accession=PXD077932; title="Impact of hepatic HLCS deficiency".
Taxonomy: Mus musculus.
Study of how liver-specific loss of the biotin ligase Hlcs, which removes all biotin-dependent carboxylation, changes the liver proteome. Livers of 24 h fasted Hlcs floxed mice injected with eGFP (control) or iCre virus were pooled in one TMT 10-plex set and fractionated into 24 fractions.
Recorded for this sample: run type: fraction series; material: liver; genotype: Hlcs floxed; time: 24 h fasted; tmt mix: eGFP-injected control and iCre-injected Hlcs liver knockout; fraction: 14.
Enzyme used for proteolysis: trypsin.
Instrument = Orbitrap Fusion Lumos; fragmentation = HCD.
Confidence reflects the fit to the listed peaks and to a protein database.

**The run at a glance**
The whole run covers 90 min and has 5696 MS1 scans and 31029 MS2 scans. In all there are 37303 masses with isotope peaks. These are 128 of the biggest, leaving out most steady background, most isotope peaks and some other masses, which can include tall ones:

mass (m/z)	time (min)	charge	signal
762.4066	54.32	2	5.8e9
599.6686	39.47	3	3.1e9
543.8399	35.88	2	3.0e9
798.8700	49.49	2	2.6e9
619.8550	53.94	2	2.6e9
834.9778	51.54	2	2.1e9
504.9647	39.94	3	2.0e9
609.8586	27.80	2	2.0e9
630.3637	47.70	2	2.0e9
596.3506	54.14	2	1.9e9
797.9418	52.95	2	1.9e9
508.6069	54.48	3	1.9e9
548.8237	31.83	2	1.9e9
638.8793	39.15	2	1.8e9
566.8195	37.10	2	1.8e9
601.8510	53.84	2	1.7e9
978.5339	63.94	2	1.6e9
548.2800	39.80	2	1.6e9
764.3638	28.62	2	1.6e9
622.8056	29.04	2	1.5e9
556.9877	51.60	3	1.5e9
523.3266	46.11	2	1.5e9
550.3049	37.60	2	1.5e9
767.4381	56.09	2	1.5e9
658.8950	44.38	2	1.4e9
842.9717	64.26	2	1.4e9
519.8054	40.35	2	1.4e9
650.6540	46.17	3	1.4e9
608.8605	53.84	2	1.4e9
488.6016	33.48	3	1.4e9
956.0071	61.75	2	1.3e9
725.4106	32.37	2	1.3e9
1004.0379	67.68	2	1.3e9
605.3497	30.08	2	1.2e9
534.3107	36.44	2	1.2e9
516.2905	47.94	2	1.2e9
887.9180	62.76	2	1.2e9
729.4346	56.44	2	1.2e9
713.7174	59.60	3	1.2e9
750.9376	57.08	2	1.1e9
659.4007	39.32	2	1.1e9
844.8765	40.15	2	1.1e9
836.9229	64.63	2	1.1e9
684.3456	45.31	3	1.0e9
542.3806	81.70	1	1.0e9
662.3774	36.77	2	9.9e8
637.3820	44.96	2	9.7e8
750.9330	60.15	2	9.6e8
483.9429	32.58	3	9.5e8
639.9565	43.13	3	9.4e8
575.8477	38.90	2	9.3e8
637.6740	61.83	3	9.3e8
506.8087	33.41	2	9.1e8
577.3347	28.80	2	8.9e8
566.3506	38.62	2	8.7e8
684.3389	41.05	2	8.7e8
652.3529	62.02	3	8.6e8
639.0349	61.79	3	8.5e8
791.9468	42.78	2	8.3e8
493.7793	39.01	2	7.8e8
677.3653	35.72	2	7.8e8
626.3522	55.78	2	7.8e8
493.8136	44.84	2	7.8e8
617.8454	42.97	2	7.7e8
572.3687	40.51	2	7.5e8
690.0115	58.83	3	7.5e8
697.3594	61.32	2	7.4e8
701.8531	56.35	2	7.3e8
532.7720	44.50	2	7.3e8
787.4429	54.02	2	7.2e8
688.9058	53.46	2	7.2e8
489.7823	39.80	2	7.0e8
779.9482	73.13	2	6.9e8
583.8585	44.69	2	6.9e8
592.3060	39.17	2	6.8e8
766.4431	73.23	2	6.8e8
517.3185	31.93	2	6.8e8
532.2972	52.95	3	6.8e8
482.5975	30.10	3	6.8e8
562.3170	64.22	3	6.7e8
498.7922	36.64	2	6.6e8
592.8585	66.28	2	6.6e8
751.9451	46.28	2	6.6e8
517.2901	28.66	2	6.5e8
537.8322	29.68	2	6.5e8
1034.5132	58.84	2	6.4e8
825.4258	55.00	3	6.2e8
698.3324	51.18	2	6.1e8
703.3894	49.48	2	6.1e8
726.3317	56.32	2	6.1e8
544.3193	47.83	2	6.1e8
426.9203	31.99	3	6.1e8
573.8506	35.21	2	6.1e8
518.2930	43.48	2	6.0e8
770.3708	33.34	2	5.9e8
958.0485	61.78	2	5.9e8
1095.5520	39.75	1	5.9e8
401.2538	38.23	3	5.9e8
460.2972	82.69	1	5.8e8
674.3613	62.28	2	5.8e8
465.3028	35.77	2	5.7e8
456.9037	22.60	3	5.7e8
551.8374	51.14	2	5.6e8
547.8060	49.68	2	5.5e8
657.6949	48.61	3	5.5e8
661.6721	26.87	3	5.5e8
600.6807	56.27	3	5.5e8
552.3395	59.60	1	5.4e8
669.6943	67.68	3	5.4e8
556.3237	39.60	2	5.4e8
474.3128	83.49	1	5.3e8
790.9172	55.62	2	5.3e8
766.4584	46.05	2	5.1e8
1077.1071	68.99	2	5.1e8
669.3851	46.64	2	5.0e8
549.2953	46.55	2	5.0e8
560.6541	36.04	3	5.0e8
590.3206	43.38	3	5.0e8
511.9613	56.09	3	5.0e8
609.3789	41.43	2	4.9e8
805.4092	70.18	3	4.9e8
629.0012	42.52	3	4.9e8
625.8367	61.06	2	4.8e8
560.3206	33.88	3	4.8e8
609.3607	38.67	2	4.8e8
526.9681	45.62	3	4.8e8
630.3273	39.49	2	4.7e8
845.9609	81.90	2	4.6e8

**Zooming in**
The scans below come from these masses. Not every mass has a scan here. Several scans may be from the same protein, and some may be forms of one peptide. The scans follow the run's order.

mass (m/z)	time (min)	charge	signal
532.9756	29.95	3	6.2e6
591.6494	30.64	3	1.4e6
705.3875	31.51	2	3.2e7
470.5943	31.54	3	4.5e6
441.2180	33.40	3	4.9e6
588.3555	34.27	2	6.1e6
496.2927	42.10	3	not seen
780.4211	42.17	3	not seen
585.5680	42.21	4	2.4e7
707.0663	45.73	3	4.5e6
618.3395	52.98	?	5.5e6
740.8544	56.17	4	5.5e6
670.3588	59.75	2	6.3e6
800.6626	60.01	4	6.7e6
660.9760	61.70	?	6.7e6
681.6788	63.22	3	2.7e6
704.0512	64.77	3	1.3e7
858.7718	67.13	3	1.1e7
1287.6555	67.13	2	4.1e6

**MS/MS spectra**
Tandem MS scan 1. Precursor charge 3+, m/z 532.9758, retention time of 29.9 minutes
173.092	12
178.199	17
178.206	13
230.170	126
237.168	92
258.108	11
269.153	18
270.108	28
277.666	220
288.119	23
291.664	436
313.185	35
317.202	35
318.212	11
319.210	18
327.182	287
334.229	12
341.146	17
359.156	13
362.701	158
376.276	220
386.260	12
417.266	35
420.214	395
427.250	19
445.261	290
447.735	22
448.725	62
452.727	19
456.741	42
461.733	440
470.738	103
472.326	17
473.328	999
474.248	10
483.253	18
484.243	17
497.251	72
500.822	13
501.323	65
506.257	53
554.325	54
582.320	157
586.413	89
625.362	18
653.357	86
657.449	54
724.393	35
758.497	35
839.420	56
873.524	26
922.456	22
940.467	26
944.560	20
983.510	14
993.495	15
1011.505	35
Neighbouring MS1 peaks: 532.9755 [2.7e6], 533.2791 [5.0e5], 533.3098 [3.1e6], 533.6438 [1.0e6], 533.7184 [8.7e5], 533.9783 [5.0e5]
Labelled peaks:
| m/z | ion |
|---|---|
| 376.276 | y1 |
| 473.328 | y2 |
| 237.168 | y2++ |
| 586.413 | y3 |
| 657.449 | y4 |
| 758.497 | y5 |
| 873.524 | y6 |
| 944.560 | y7 |
| 317.202 | b1 |
| 445.261 | b2 |
| 582.320 | b3 |
| 291.664 | b3++ |
| 653.357 | b4 |
| 327.182 | b4++ |
| 724.393 | b5 |
| 362.701 | b5++ |
| 839.420 | b6 |
| 420.214 | b6++ |
| 940.467 | b7 |
| 470.738 | b7++ |
| 1011.505 | b8 |
| 506.257 | b8++ |
| 427.250 | b2-H2O |
| 922.456 | b7-H2O |
| 461.733 | b7-H2O++ |
| 993.495 | b8-H2O |
| 497.251 | b8-H2O++ |
| 417.266 | a2 |
| 554.325 | a3 |
| 625.362 | a4 |
| 983.510 | a8 |
| 173.092 | internal TA |
| 258.108 | internal AAD |
| 270.108 | internal ADT-H2O |
| 288.119 | internal ADT |
| 359.156 | internal AADT |
| 230.170 | whole tag |
Proposed sequence: (+229.16)-SQHAADTALPK(+229.16) (secure, 99%)

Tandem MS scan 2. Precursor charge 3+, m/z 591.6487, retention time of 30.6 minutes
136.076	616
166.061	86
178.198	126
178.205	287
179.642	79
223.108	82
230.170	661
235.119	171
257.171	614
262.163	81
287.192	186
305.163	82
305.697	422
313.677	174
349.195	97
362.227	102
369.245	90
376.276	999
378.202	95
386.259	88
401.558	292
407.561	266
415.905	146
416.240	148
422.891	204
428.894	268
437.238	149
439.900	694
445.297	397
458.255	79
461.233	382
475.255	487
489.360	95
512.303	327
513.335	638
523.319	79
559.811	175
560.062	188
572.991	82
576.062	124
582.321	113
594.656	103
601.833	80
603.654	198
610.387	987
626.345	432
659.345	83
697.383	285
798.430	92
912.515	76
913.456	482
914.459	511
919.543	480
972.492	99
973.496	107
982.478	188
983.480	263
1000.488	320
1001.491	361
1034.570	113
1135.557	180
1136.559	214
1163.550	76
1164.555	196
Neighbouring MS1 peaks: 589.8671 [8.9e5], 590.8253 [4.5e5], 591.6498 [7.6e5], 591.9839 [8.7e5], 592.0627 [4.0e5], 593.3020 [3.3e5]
Labelled peaks:
| m/z | ion |
|---|---|
| 376.276 | y1 |
| 513.335 | y2 |
| 257.171 | y2++ |
| 610.387 | y3 |
| 305.697 | y3++ |
| 287.192 | b1 |
| 512.303 | b3 |
| 626.345 | b4 |
| 697.383 | b5 |
| 798.430 | b6 |
| 913.456 | b7 |
| 1000.488 | b8 |
| 1163.550 | b9 |
| 982.478 | b8-H2O |
| 972.492 | a8 |
| 1135.557 | a9 |
| 235.119 | internal PH |
| 136.076 | Imm-Y |
| 230.170 | whole tag |
| 914.459 | b7 M+1 |
| 973.496 | a8 M+1 |
| 1001.491 | b8 M+1 |
| 1136.559 | a9 M+1 |
Proposed sequence: (+229.16)-GPQNATDSYPHK(+229.16) (secure, 99%)

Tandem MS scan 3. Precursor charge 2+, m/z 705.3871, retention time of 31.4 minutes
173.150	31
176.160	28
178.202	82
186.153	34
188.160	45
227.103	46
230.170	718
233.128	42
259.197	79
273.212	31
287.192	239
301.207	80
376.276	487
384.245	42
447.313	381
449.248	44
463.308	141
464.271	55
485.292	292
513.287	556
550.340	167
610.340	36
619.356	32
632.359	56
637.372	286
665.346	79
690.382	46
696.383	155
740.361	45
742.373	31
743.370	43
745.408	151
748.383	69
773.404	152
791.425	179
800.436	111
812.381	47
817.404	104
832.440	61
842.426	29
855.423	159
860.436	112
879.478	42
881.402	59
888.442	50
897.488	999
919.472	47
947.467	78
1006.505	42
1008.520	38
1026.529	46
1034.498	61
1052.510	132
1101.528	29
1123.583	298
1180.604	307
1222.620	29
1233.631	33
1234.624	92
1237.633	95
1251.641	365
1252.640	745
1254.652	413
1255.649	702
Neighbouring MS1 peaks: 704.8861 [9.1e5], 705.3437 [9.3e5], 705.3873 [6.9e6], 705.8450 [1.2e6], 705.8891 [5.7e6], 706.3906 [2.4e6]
Labelled peaks:
| m/z | ion |
|---|---|
| 376.276 | y1 |
| 463.308 | y2 |
| 550.340 | y3 |
| 637.372 | y4 |
| 800.436 | y5 |
| 897.488 | y6 |
| 449.248 | y6++ |
| 1026.529 | y7 |
| 1123.583 | y8 |
| 287.192 | b1 |
| 384.245 | b2 |
| 513.287 | b3 |
| 610.340 | b4 |
| 773.404 | b5 |
| 860.436 | b6 |
| 947.467 | b7 |
| 1034.498 | b8 |
| 619.356 | y4-H2O |
| 879.478 | y6-H2O |
| 1008.520 | y7-H2O |
| 842.426 | b6-H2O |
| 259.197 | a1 |
| 485.292 | a3 |
| 745.408 | a5 |
| 832.440 | a6 |
| 919.472 | a7 |
| 1006.505 | a8 |
| 696.383 | prec-H2O++ |
| 227.103 | internal PE |
| 230.170 | whole tag |
Proposed sequence: (+229.16)-GPEPYSSSK(+229.16) (secure, 99%)

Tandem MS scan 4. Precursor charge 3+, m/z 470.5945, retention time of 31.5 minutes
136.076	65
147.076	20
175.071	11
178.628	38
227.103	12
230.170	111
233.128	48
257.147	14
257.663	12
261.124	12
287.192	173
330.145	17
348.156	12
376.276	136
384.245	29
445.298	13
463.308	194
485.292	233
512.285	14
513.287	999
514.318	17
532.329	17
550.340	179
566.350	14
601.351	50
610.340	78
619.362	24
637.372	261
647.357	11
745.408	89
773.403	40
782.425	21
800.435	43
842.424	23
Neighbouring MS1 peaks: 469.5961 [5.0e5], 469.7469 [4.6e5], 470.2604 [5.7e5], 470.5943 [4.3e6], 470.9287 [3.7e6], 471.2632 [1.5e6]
Same neutral mass as scan 3, in a different charge state and at about the same time. Shared peaks include scan 3's b3, b4, b5, y1, y2, y3, y4 and y5.
Labelled peaks:
| m/z | ion |
|---|---|
| 376.276 | y1 |
| 463.308 | y2 |
| 550.340 | y3 |
| 637.372 | y4 |
| 800.435 | y5 |
| 287.192 | b1 |
| 384.245 | b2 |
| 513.287 | b3 |
| 610.340 | b4 |
| 773.403 | b5 |
| 445.298 | y2-H2O |
| 532.329 | y3-H2O |
| 619.362 | y4-H2O |
| 782.425 | y5-H2O |
| 842.424 | b6-H2O |
| 485.292 | a3 |
| 745.408 | a5 |
| 147.076 | internal SS-CO |
| 175.071 | internal SS |
| 227.103 | internal PE |
| 233.128 | internal PY-CO |
| 261.124 | internal PY |
| 330.145 | internal PYS-H2O |
| 348.156 | internal PYS |
| 136.076 | Imm-Y |
| 230.170 | whole tag |
Proposed sequence: (+229.16)-GPEPYSSSK(+229.16) (secure, 99%)

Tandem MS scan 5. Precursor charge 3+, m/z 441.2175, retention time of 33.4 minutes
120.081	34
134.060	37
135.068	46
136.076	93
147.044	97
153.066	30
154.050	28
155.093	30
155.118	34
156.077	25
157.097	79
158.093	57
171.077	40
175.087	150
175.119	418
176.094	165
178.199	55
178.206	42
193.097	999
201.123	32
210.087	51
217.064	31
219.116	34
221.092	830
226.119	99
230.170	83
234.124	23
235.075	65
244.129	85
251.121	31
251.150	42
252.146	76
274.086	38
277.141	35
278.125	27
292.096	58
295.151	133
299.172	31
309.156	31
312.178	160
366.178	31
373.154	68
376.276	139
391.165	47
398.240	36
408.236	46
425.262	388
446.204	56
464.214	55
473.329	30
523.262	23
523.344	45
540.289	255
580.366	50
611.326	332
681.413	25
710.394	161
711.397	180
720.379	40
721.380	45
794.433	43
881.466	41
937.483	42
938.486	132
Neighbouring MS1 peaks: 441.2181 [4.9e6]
Labelled peaks:
| m/z | ion |
|---|---|
| 175.119 | y1 |
| 312.178 | y2 |
| 425.262 | y3 |
| 540.289 | y4 |
| 158.093 | y1-NH3 |
| 295.151 | y2-NH3 |
| 408.236 | y3-NH3 |
| 523.262 | y4-NH3 |
| 366.178 | internal DLH |
| 136.076 | Imm-Y |
| 230.170 | whole tag |
Proposed sequence: (+229.16)-YMEEDLHR (favoured, 70%)

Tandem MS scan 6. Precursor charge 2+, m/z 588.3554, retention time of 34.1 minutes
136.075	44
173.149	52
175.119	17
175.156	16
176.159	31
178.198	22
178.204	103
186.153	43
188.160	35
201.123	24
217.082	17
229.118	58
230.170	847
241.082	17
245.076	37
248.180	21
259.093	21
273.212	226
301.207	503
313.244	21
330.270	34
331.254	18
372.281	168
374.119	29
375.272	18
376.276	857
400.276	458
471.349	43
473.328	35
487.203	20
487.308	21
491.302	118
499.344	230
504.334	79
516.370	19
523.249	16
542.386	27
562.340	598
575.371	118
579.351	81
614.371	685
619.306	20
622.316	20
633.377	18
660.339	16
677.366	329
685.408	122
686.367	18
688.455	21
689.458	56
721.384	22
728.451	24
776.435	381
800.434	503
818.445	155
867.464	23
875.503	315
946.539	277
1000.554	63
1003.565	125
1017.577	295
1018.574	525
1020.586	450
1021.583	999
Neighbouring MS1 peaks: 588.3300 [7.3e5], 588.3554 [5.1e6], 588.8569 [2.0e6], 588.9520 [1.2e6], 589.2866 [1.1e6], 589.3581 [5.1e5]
Labelled peaks:
| m/z | ion |
|---|---|
| 376.276 | y1 |
| 491.302 | y2 |
| 562.340 | y3 |
| 677.366 | y4 |
| 776.435 | y5 |
| 875.503 | y6 |
| 301.207 | b1 |
| 400.276 | b2 |
| 499.344 | b3 |
| 614.371 | b4 |
| 685.408 | b5 |
| 800.434 | b6 |
| 660.339 | y4-NH3 |
| 273.212 | a1 |
| 372.281 | a2 |
| 471.349 | a3 |
| 579.351 | prec-H2O++ |
| 230.170 | whole tag |
Proposed sequence: (+229.16)-AVVDADK(+229.16) (secure, 99%)

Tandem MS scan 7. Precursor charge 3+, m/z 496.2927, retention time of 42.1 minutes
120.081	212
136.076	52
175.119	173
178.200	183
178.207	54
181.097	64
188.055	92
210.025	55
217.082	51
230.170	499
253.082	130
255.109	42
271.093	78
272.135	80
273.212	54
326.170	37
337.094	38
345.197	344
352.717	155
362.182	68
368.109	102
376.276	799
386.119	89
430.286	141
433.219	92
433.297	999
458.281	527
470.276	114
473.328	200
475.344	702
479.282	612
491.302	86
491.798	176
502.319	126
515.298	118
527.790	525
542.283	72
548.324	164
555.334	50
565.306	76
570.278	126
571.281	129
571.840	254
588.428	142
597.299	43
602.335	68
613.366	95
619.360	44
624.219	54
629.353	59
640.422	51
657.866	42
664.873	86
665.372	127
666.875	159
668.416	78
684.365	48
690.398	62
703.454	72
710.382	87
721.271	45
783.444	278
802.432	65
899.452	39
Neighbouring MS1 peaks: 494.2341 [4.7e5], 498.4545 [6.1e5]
Labelled peaks:
| m/z | ion |
|---|---|
| 376.276 | y1 |
| 433.297 | y2 |
| 548.324 | y3 |
| 352.717 | y4++ |
| 515.298 | y7++ |
| 571.840 | y8++ |
| 345.197 | b1 |
| 458.281 | b2 |
| 555.334 | b3 |
| 668.416 | b4 |
| 783.444 | b5 |
| 470.276 | b6++ |
| 527.790 | b7++ |
| 802.432 | y5-NH3 |
| 430.286 | a2 |
| 640.422 | a4 |
| 272.135 | internal DR |
| 326.170 | internal PLD |
| 597.299 | internal PLDRN(+0.98) |
| 230.170 | whole tag |
Proposed sequence: (+229.16)-DIPLDRN(+0.98)GK(+229.16) (secure, 99%)

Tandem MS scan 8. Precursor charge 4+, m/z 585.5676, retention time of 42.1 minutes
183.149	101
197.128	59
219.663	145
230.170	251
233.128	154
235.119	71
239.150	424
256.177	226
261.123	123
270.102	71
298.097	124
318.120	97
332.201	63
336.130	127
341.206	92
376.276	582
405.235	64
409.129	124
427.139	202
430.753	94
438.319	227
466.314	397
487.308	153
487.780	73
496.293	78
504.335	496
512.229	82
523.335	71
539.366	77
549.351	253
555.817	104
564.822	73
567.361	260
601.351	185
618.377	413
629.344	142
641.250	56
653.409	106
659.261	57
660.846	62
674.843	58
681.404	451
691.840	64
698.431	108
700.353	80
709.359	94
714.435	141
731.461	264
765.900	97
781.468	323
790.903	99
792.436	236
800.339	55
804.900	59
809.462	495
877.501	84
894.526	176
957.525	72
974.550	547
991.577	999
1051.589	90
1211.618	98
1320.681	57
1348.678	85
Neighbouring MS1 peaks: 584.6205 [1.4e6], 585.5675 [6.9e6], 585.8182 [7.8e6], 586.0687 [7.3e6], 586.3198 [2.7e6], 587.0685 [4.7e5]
Labelled peaks:
| m/z | ion |
|---|---|
| 376.276 | y1 |
| 504.335 | y2 |
| 618.377 | y3 |
| 731.461 | y4 |
| 894.526 | y5 |
| 991.577 | y6 |
| 496.293 | y6++ |
| 564.822 | y7++ |
| 709.359 | y9++ |
| 765.900 | y10++ |
| 256.177 | b2 |
| 466.314 | b4 |
| 567.361 | b5 |
| 681.404 | b6 |
| 341.206 | b6++ |
| 809.462 | b7 |
| 405.235 | b7++ |
| 1051.589 | b9 |
| 1211.618 | b10 |
| 1348.678 | b11 |
| 674.843 | b11++ |
| 804.900 | b13++ |
| 487.308 | y2-NH3 |
| 601.351 | y3-NH3 |
| 714.435 | y4-NH3 |
| 877.501 | y5-NH3 |
| 974.550 | y6-NH3 |
| 487.780 | y6-NH3++ |
| 700.353 | y9-H2O++ |
| 239.150 | b2-NH3 |
| 549.351 | b5-H2O |
| 332.201 | b6-H2O++ |
| 792.436 | b7-NH3 |
| 438.319 | a4 |
| 539.366 | a5 |
| 653.409 | a6 |
| 781.468 | a7 |
| 1320.681 | a11 |
| 233.128 | internal PY-CO |
| 235.119 | internal HP |
| 261.123 | internal PY |
| 270.102 | internal C(+57.02)H-CO |
| 298.097 | internal C(+57.02)H |
| 409.129 | internal EC(+57.02)H-H2O |
| 427.139 | internal EC(+57.02)H |
| 230.170 | whole tag |
Proposed sequence: VRPITNQIEC(+57.02)HPYLNQK(+229.16) (secure, 99%)

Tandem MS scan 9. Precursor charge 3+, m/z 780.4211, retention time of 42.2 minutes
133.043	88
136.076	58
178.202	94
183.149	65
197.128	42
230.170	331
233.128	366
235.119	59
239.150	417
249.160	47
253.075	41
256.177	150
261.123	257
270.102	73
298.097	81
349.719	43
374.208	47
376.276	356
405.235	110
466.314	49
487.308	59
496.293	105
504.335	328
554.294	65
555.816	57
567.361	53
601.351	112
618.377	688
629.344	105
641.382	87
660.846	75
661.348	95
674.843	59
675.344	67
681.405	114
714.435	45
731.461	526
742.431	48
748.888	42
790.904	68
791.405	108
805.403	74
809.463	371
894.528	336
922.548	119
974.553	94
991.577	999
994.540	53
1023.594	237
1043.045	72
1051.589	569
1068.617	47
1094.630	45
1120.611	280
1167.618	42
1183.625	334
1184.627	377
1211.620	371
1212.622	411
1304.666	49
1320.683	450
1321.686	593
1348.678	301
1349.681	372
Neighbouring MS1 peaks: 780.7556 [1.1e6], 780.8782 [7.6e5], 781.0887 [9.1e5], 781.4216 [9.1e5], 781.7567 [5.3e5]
The same neutral mass as scan 8, at another charge and at about the same time. Recurring here: that scan's b11++, y1, y2, y3, y4, y5, y6 and y6++.
Labelled peaks:
| m/z | ion |
|---|---|
| 376.276 | y1 |
| 504.335 | y2 |
| 618.377 | y3 |
| 731.461 | y4 |
| 894.528 | y5 |
| 991.577 | y6 |
| 496.293 | y6++ |
| 256.177 | b2 |
| 466.314 | b4 |
| 567.361 | b5 |
| 681.405 | b6 |
| 809.463 | b7 |
| 405.235 | b7++ |
| 922.548 | b8 |
| 1051.589 | b9 |
| 1211.620 | b10 |
| 1348.678 | b11 |
| 674.843 | b11++ |
| 487.308 | y2-NH3 |
| 601.351 | y3-NH3 |
| 714.435 | y4-NH3 |
| 974.553 | y6-NH3 |
| 239.150 | b2-NH3 |
| 1023.594 | a9 |
| 1183.625 | a10 |
| 1320.683 | a11 |
| 233.128 | internal PY-CO |
| 235.119 | internal HP |
| 261.123 | internal PY |
| 270.102 | internal C(+57.02)H-CO |
| 298.097 | internal C(+57.02)H |
| 374.208 | internal PYL |
| 554.294 | internal PITNQ |
| 133.043 | Imm-C(cam) |
| 136.076 | Imm-Y |
| 230.170 | whole tag |
| 675.344 | b11++ M+1 |
| 1184.627 | a10 M+1 |
| 1212.622 | b10 M+1 |
| 1321.686 | a11 M+1 |
| 1349.681 | b11 M+1 |
Proposed sequence: VRPITNQIEC(+57.02)HPYLNQK(+229.16) (secure, 99%)

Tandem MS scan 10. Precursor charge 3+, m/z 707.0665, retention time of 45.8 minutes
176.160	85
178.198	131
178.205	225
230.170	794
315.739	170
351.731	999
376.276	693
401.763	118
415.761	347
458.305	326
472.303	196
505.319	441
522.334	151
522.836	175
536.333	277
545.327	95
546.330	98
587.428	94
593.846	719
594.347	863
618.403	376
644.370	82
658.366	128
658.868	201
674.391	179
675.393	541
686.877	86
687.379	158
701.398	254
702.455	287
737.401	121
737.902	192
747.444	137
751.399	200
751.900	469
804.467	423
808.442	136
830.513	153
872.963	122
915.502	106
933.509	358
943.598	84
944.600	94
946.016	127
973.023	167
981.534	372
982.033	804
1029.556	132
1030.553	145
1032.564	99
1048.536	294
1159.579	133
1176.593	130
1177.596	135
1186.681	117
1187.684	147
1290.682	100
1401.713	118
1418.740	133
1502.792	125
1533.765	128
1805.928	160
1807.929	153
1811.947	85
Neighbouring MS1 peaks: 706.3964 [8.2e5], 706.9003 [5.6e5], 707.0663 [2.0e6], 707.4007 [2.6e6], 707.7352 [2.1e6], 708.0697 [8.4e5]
Labelled peaks:
| m/z | ion |
|---|---|
| 376.276 | y1 |
| 505.319 | y2 |
| 618.403 | y3 |
| 747.444 | y4 |
| 804.467 | y5 |
| 933.509 | y6 |
| 1048.536 | y7 |
| 1176.593 | y8 |
| 587.428 | b1 |
| 702.455 | b2 |
| 351.731 | b2++ |
| 830.513 | b3 |
| 415.761 | b3++ |
| 943.598 | b4 |
| 472.303 | b4++ |
| 536.333 | b5++ |
| 1186.681 | b6 |
| 593.846 | b6++ |
| 658.366 | b7++ |
| 686.877 | b8++ |
| 751.399 | b9++ |
| 915.502 | y6-H2O |
| 701.398 | prec-NH3+++ |
| 230.170 | whole tag |
| 594.347 | b6++ M+1 |
| 658.868 | b7++ M+1 |
| 944.600 | b4 M+1 |
| 1177.596 | y8 M+1 |
| 1187.684 | b6 M+1 |
Proposed sequence: (+229.16)-K(+229.16)DQLQDEGELEK(+229.16) (secure, 99%)

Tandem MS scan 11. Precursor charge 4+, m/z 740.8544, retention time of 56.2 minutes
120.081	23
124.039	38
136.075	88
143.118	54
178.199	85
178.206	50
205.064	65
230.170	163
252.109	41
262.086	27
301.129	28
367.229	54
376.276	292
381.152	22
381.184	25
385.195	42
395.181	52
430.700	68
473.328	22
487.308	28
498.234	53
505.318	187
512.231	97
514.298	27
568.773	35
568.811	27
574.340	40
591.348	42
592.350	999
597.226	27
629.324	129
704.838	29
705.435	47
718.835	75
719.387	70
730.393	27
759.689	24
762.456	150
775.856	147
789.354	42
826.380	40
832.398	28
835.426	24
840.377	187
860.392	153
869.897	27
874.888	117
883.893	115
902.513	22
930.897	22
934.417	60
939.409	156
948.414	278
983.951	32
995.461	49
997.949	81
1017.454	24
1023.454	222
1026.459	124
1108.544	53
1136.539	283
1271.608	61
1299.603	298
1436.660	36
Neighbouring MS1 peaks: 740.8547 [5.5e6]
Labelled peaks:
| m/z | ion |
|---|---|
| 376.276 | y1 |
| 505.318 | y2 |
| 592.350 | y3 |
| 705.435 | y4 |
| 762.456 | y5 |
| 367.229 | b1 |
| 514.298 | b2 |
| 629.324 | b3 |
| 789.354 | b4 |
| 395.181 | b4++ |
| 860.392 | b5 |
| 430.700 | b5++ |
| 1023.454 | b6 |
| 512.231 | b6++ |
| 1136.539 | b7 |
| 568.773 | b7++ |
| 1299.603 | b8 |
| 1436.660 | b9 |
| 718.835 | b9++ |
| 775.856 | b10++ |
| 840.377 | b11++ |
| 883.893 | b12++ |
| 948.414 | b13++ |
| 997.949 | b14++ |
| 1026.459 | b15++ |
| 487.308 | y2-H2O |
| 574.340 | y3-H2O |
| 902.513 | y7-CH4SO |
| 874.888 | b12-H2O++ |
| 939.409 | b13-H2O++ |
| 1017.454 | b15-H2O++ |
| 832.398 | a5 |
| 995.461 | a6 |
| 1108.544 | a7 |
| 1271.608 | a8 |
| 205.064 | internal GM(+15.99) |
| 252.109 | internal HN |
| 262.086 | internal GM(+15.99)G |
| 301.129 | internal YH |
| 381.152 | internal HNE |
| 120.081 | Imm-F |
| 136.075 | Imm-Y |
| 230.170 | whole tag |
Proposed sequence: (+229.16)-HFDC(+57.02)AYLYHNESEVGM(+15.99)GISEK(+229.16) (secure, 99%)

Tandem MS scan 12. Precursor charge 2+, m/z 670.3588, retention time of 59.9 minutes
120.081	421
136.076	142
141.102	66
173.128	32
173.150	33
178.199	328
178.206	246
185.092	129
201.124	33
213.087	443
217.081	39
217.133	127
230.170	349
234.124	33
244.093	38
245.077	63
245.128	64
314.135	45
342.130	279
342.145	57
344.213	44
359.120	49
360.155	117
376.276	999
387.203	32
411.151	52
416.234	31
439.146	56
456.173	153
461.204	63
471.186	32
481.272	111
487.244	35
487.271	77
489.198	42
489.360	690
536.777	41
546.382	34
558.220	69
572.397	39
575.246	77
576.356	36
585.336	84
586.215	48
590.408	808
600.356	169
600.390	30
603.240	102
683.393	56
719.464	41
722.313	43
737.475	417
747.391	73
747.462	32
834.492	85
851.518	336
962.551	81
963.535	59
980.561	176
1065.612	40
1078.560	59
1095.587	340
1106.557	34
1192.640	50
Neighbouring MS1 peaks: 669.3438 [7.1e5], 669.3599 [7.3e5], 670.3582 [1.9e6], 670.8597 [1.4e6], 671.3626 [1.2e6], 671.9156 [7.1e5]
Labelled peaks:
| m/z | ion |
|---|---|
| 376.276 | y1 |
| 489.360 | y2 |
| 590.408 | y3 |
| 737.475 | y4 |
| 851.518 | y5 |
| 980.561 | y6 |
| 1095.587 | y7 |
| 1192.640 | y8 |
| 245.128 | b2 |
| 360.155 | b3 |
| 489.198 | b4 |
| 603.240 | b5 |
| 572.397 | y3-H2O |
| 719.464 | y4-H2O |
| 834.492 | y5-NH3 |
| 962.551 | y6-H2O |
| 963.535 | y6-NH3 |
| 1078.560 | y7-NH3 |
| 342.145 | b3-H2O |
| 471.186 | b4-H2O |
| 586.215 | b5-NH3 |
| 217.133 | a2 |
| 461.204 | a4 |
| 575.246 | a5 |
| 185.092 | internal PD-CO |
| 213.087 | internal PD |
| 217.081 | internal DE-CO |
| 244.093 | internal EN |
| 245.077 | internal DE |
| 342.130 | internal PDE |
| 359.120 | internal DEN |
| 456.173 | internal PDEN |
| 120.081 | Imm-F |
| 230.170 | whole tag |
Proposed sequence: FPDENFTLK(+229.16) (secure, 99%)

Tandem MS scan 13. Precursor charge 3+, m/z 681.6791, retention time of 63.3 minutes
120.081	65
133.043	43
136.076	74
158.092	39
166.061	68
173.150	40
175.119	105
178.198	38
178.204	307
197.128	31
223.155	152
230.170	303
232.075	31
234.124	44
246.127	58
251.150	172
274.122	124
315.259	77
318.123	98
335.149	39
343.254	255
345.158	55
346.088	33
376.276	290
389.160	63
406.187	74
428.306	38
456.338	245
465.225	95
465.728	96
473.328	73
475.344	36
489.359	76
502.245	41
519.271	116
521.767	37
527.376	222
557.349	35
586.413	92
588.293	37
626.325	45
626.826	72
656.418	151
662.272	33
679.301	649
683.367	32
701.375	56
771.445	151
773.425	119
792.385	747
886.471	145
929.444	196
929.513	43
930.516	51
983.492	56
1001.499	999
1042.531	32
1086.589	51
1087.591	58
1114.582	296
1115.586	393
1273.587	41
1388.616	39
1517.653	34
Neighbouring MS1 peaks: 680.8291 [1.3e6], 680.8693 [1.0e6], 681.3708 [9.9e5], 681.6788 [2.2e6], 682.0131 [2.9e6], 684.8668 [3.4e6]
Labelled peaks:
| m/z | ion |
|---|---|
| 175.119 | y1 |
| 335.149 | y2 |
| 406.187 | y3 |
| 519.271 | y4 |
| 679.301 | y5 |
| 792.385 | y6 |
| 929.444 | y7 |
| 465.225 | y7++ |
| 1042.531 | y8 |
| 521.767 | y8++ |
| 343.254 | b1 |
| 456.338 | b2 |
| 527.376 | b3 |
| 656.418 | b4 |
| 771.445 | b5 |
| 886.471 | b6 |
| 1001.499 | b7 |
| 1114.582 | b8 |
| 626.325 | b9++ |
| 158.092 | y1-NH3 |
| 318.123 | y2-NH3 |
| 389.160 | y3-NH3 |
| 502.245 | y4-NH3 |
| 662.272 | y5-NH3 |
| 983.492 | b7-H2O |
| 315.259 | a1 |
| 1086.589 | a8 |
| 223.155 | internal LH-CO |
| 232.075 | internal AC(+57.02) |
| 246.127 | internal LC(+57.02)-CO |
| 251.150 | internal LH |
| 274.122 | internal LC(+57.02) |
| 345.158 | internal C(+57.02)LA |
| 346.088 | internal DDD |
| 133.043 | Imm-C(cam) |
| 230.170 | whole tag |
| 465.728 | y7++ M+1 |
| 1087.591 | a8 M+1 |
| 1115.586 | b8 M+1 |
Proposed sequence: (+229.16)-LLAEDDDLHLC(+57.02)LAC(+57.02)R (secure, 99%)

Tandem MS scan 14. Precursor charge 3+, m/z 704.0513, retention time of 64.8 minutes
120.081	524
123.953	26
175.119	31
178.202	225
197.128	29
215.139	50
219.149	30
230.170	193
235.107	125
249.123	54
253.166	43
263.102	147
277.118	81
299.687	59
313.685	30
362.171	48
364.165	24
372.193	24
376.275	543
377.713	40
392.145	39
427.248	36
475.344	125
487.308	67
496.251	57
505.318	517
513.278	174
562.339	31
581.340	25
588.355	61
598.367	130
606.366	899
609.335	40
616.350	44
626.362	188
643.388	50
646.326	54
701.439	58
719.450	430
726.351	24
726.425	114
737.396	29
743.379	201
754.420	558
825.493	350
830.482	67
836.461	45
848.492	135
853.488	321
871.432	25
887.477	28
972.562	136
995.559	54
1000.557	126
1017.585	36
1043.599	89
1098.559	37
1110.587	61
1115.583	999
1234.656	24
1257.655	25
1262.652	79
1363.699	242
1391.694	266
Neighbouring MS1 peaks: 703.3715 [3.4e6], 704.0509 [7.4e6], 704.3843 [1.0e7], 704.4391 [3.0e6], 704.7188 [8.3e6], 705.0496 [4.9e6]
Labelled peaks:
| m/z | ion |
|---|---|
| 376.275 | y1 |
| 505.318 | y2 |
| 253.166 | y2++ |
| 606.366 | y3 |
| 719.450 | y4 |
| 848.492 | y5 |
| 995.559 | y6 |
| 1110.587 | y7 |
| 1257.655 | y8 |
| 513.278 | b4 |
| 626.362 | b5 |
| 313.685 | b5++ |
| 754.420 | b6 |
| 377.713 | b6++ |
| 853.488 | b7 |
| 427.248 | b7++ |
| 1000.557 | b8 |
| 1115.583 | b9 |
| 1262.652 | b10 |
| 1391.694 | b11 |
| 487.308 | y2-H2O |
| 588.355 | y3-H2O |
| 701.439 | y4-H2O |
| 830.482 | y5-H2O |
| 496.251 | b4-NH3 |
| 609.335 | b5-NH3 |
| 737.396 | b6-NH3 |
| 836.461 | b7-NH3 |
| 1098.559 | b9-NH3 |
| 598.367 | a5 |
| 726.425 | a6 |
| 825.493 | a7 |
| 972.562 | a8 |
| 1234.656 | a10 |
| 1363.699 | a11 |
| 197.128 | internal LT-H2O |
| 215.139 | internal LT |
| 235.107 | internal FD-CO |
| 249.123 | internal FE-CO |
| 263.102 | internal FD |
| 277.118 | internal FE |
| 362.171 | internal VFD |
| 392.145 | internal DFE |
| 120.081 | Imm-F |
| 230.170 | whole tag |
Proposed sequence: IRENIQVFDFELTEK(+229.16) (secure, 99%)

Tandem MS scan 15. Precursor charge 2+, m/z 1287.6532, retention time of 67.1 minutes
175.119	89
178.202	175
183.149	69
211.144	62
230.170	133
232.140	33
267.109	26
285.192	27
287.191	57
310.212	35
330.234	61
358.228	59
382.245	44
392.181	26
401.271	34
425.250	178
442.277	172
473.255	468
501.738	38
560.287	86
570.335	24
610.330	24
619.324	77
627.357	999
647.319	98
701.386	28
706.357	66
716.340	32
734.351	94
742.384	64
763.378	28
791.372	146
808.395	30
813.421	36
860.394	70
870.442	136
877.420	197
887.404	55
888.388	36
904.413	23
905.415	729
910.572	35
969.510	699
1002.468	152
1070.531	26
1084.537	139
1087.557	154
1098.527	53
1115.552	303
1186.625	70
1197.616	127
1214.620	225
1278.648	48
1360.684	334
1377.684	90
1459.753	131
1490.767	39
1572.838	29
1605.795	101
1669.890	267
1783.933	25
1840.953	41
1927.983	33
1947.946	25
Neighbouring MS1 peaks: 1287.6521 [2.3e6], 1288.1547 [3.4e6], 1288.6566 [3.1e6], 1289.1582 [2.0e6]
Labelled peaks:
| m/z | ion |
|---|---|
| 175.119 | y1 |
| 232.140 | y2 |
| 442.277 | y4 |
| 570.335 | y5 |
| 627.357 | y6 |
| 742.384 | y7 |
| 813.421 | y8 |
| 870.442 | y9 |
| 969.510 | y10 |
| 1084.537 | y11 |
| 1197.616 | y12 |
| 1360.684 | y13 |
| 1459.753 | y14 |
| 1572.838 | y15 |
| 1669.890 | y16 |
| 1783.933 | y17 |
| 1840.953 | y18 |
| 1927.983 | y19 |
| 287.191 | b1 |
| 358.228 | b2 |
| 473.255 | b3 |
| 560.287 | b4 |
| 647.319 | b5 |
| 734.351 | b6 |
| 791.372 | b7 |
| 905.415 | b8 |
| 1002.468 | b9 |
| 1115.552 | b10 |
| 1214.620 | b11 |
| 1377.684 | b12 |
| 1490.767 | b13 |
| 1605.795 | b14 |
| 1947.946 | b18 |
| 425.250 | y4-NH3 |
| 610.330 | y6-NH3 |
| 716.340 | b6-H2O |
| 887.404 | b8-H2O |
| 888.388 | b8-NH3 |
| 1098.527 | b10-NH3 |
| 330.234 | a2 |
| 619.324 | a5 |
| 706.357 | a6 |
| 763.378 | a7 |
| 877.420 | a8 |
| 1087.557 | a10 |
| 1186.625 | a11 |
| 1278.648 | prec-H2O++ |
| 183.149 | internal PL-CO |
| 211.144 | internal PL |
| 310.212 | internal PLV |
| 392.181 | internal YLD |
| 701.386 | internal PLVYLD |
| 230.170 | whole tag |
Proposed sequence: (+229.16)-GAN(+0.98)SSSGNPLVYLDVGADGQPLGR (secure, 99%)

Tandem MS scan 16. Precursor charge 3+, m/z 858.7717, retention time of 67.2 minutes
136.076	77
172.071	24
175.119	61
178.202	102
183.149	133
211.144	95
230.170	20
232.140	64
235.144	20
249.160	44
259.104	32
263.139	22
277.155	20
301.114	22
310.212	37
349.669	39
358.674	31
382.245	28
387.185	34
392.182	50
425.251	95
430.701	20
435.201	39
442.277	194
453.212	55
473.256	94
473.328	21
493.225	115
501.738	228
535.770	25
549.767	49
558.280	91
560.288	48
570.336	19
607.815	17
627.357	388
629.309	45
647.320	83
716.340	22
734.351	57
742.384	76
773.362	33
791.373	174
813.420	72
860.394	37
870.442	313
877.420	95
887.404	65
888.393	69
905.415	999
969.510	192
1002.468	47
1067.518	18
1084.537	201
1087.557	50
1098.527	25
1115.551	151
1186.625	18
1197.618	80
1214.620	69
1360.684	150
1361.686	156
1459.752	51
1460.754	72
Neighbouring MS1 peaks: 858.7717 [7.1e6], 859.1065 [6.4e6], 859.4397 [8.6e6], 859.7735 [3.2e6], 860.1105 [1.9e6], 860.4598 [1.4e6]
Same neutral mass as scan 15, in a different charge state and at about the same time. The peaks in common include scan 15's y7, y8, y9, y10, y11, y12, y13 and y14.
Labelled peaks:
| m/z | ion |
|---|---|
| 175.119 | y1 |
| 232.140 | y2 |
| 442.277 | y4 |
| 570.336 | y5 |
| 627.357 | y6 |
| 742.384 | y7 |
| 813.420 | y8 |
| 870.442 | y9 |
| 969.510 | y10 |
| 1084.537 | y11 |
| 1197.618 | y12 |
| 1360.684 | y13 |
| 1459.752 | y14 |
| 473.256 | b3 |
| 560.288 | b4 |
| 647.320 | b5 |
| 734.351 | b6 |
| 791.373 | b7 |
| 905.415 | b8 |
| 1002.468 | b9 |
| 1115.551 | b10 |
| 1214.620 | b11 |
| 425.251 | y4-NH3 |
| 277.155 | y5-NH3++ |
| 1067.518 | y11-NH3 |
| 629.309 | b5-H2O |
| 716.340 | b6-H2O |
| 773.362 | b7-H2O |
| 887.404 | b8-H2O |
| 888.393 | b8-NH3 |
| 1098.527 | b10-NH3 |
| 877.420 | a8 |
| 1087.557 | a10 |
| 1186.625 | a11 |
| 172.071 | internal GN |
| 183.149 | internal PL-CO |
| 211.144 | internal PL |
| 235.144 | internal VY-CO |
| 259.104 | internal SGN |
| 263.139 | internal VY |
| 301.114 | internal DGQ |
| 310.212 | internal PLV |
| 392.182 | internal YLD |
| 136.076 | Imm-Y |
| 230.170 | whole tag |
| 1361.686 | y13 M+1 |
| 1460.754 | y14 M+1 |
Proposed sequence: (+229.16)-GAN(+0.98)SSSGNPLVYLDVGADGQPLGR (probable, 95%)

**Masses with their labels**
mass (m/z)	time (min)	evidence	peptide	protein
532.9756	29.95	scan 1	(+229.16)-SQHAADTALPK(+229.16)	Tcof1
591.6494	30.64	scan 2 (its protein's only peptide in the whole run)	(+229.16)-GPQNATDSYPHK(+229.16)	Plrg1 (rests on one peptide)
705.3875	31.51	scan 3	(+229.16)-GPEPYSSSK(+229.16)	Hsd17b7
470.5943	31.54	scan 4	(+229.16)-GPEPYSSSK(+229.16)	Hsd17b7
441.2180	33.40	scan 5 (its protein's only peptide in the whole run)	(+229.16)-YMEEDLHR (uncertain)	Golga5, if the peptide is right (rests on one peptide)
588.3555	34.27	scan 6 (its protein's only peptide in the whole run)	(+229.16)-AVVDADK(+229.16)	Ddx46 (or a close relative) (rests on one peptide)
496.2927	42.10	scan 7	(+229.16)-DIPLDRN(+0.98)GK(+229.16)	Akr1e2
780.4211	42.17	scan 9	VRPITNQIEC(+57.02)HPYLNQK(+229.16)	Akr1e2
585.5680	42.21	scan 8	VRPITNQIEC(+57.02)HPYLNQK(+229.16)	Akr1e2
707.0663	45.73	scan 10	(+229.16)-K(+229.16)DQLQDEGELEK(+229.16)	Cyp4a10
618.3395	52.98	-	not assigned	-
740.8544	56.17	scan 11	(+229.16)-HFDC(+57.02)AYLYHNESEVGM(+15.99)GISEK(+229.16)	Akr1e2
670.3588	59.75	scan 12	FPDENFTLK(+229.16)	Ppif
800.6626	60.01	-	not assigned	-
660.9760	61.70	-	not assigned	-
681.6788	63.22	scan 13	(+229.16)-LLAEDDDLHLC(+57.02)LAC(+57.02)R	Hsd17b7
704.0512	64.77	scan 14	IRENIQVFDFELTEK(+229.16)	Akr1e2
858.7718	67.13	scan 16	(+229.16)-GAN(+0.98)SSSGNPLVYLDVGADGQPLGR	Ppif
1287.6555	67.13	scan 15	(+229.16)-GAN(+0.98)SSSGNPLVYLDVGADGQPLGR	Ppif

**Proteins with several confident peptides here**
- Scans 3, 4 and 13: 2 peptides of 3-keto-steroid reductase/17-beta-hydroxysteroid dehydrogenase 7 (Hsd17b7, O88736). These scans cover residues 22-36 and 189-197 of its 334 residues.
- Scans 7, 8, 9, 11 and 14: 4 peptides of 1,5-anhydro-D-fructose reductase (Akr1e2, Q9DCT1). These scans cover residues 33-53, 113-121, 169-185 and 255-269 of its 301 residues.
- Scans 12, 15 and 16: 2 peptides of Peptidyl-prolyl cis-trans isomerase F, mitochondrial (Ppif, Q99KR7). These scans cover residues 37-60 and 124-132 of its 206 residues.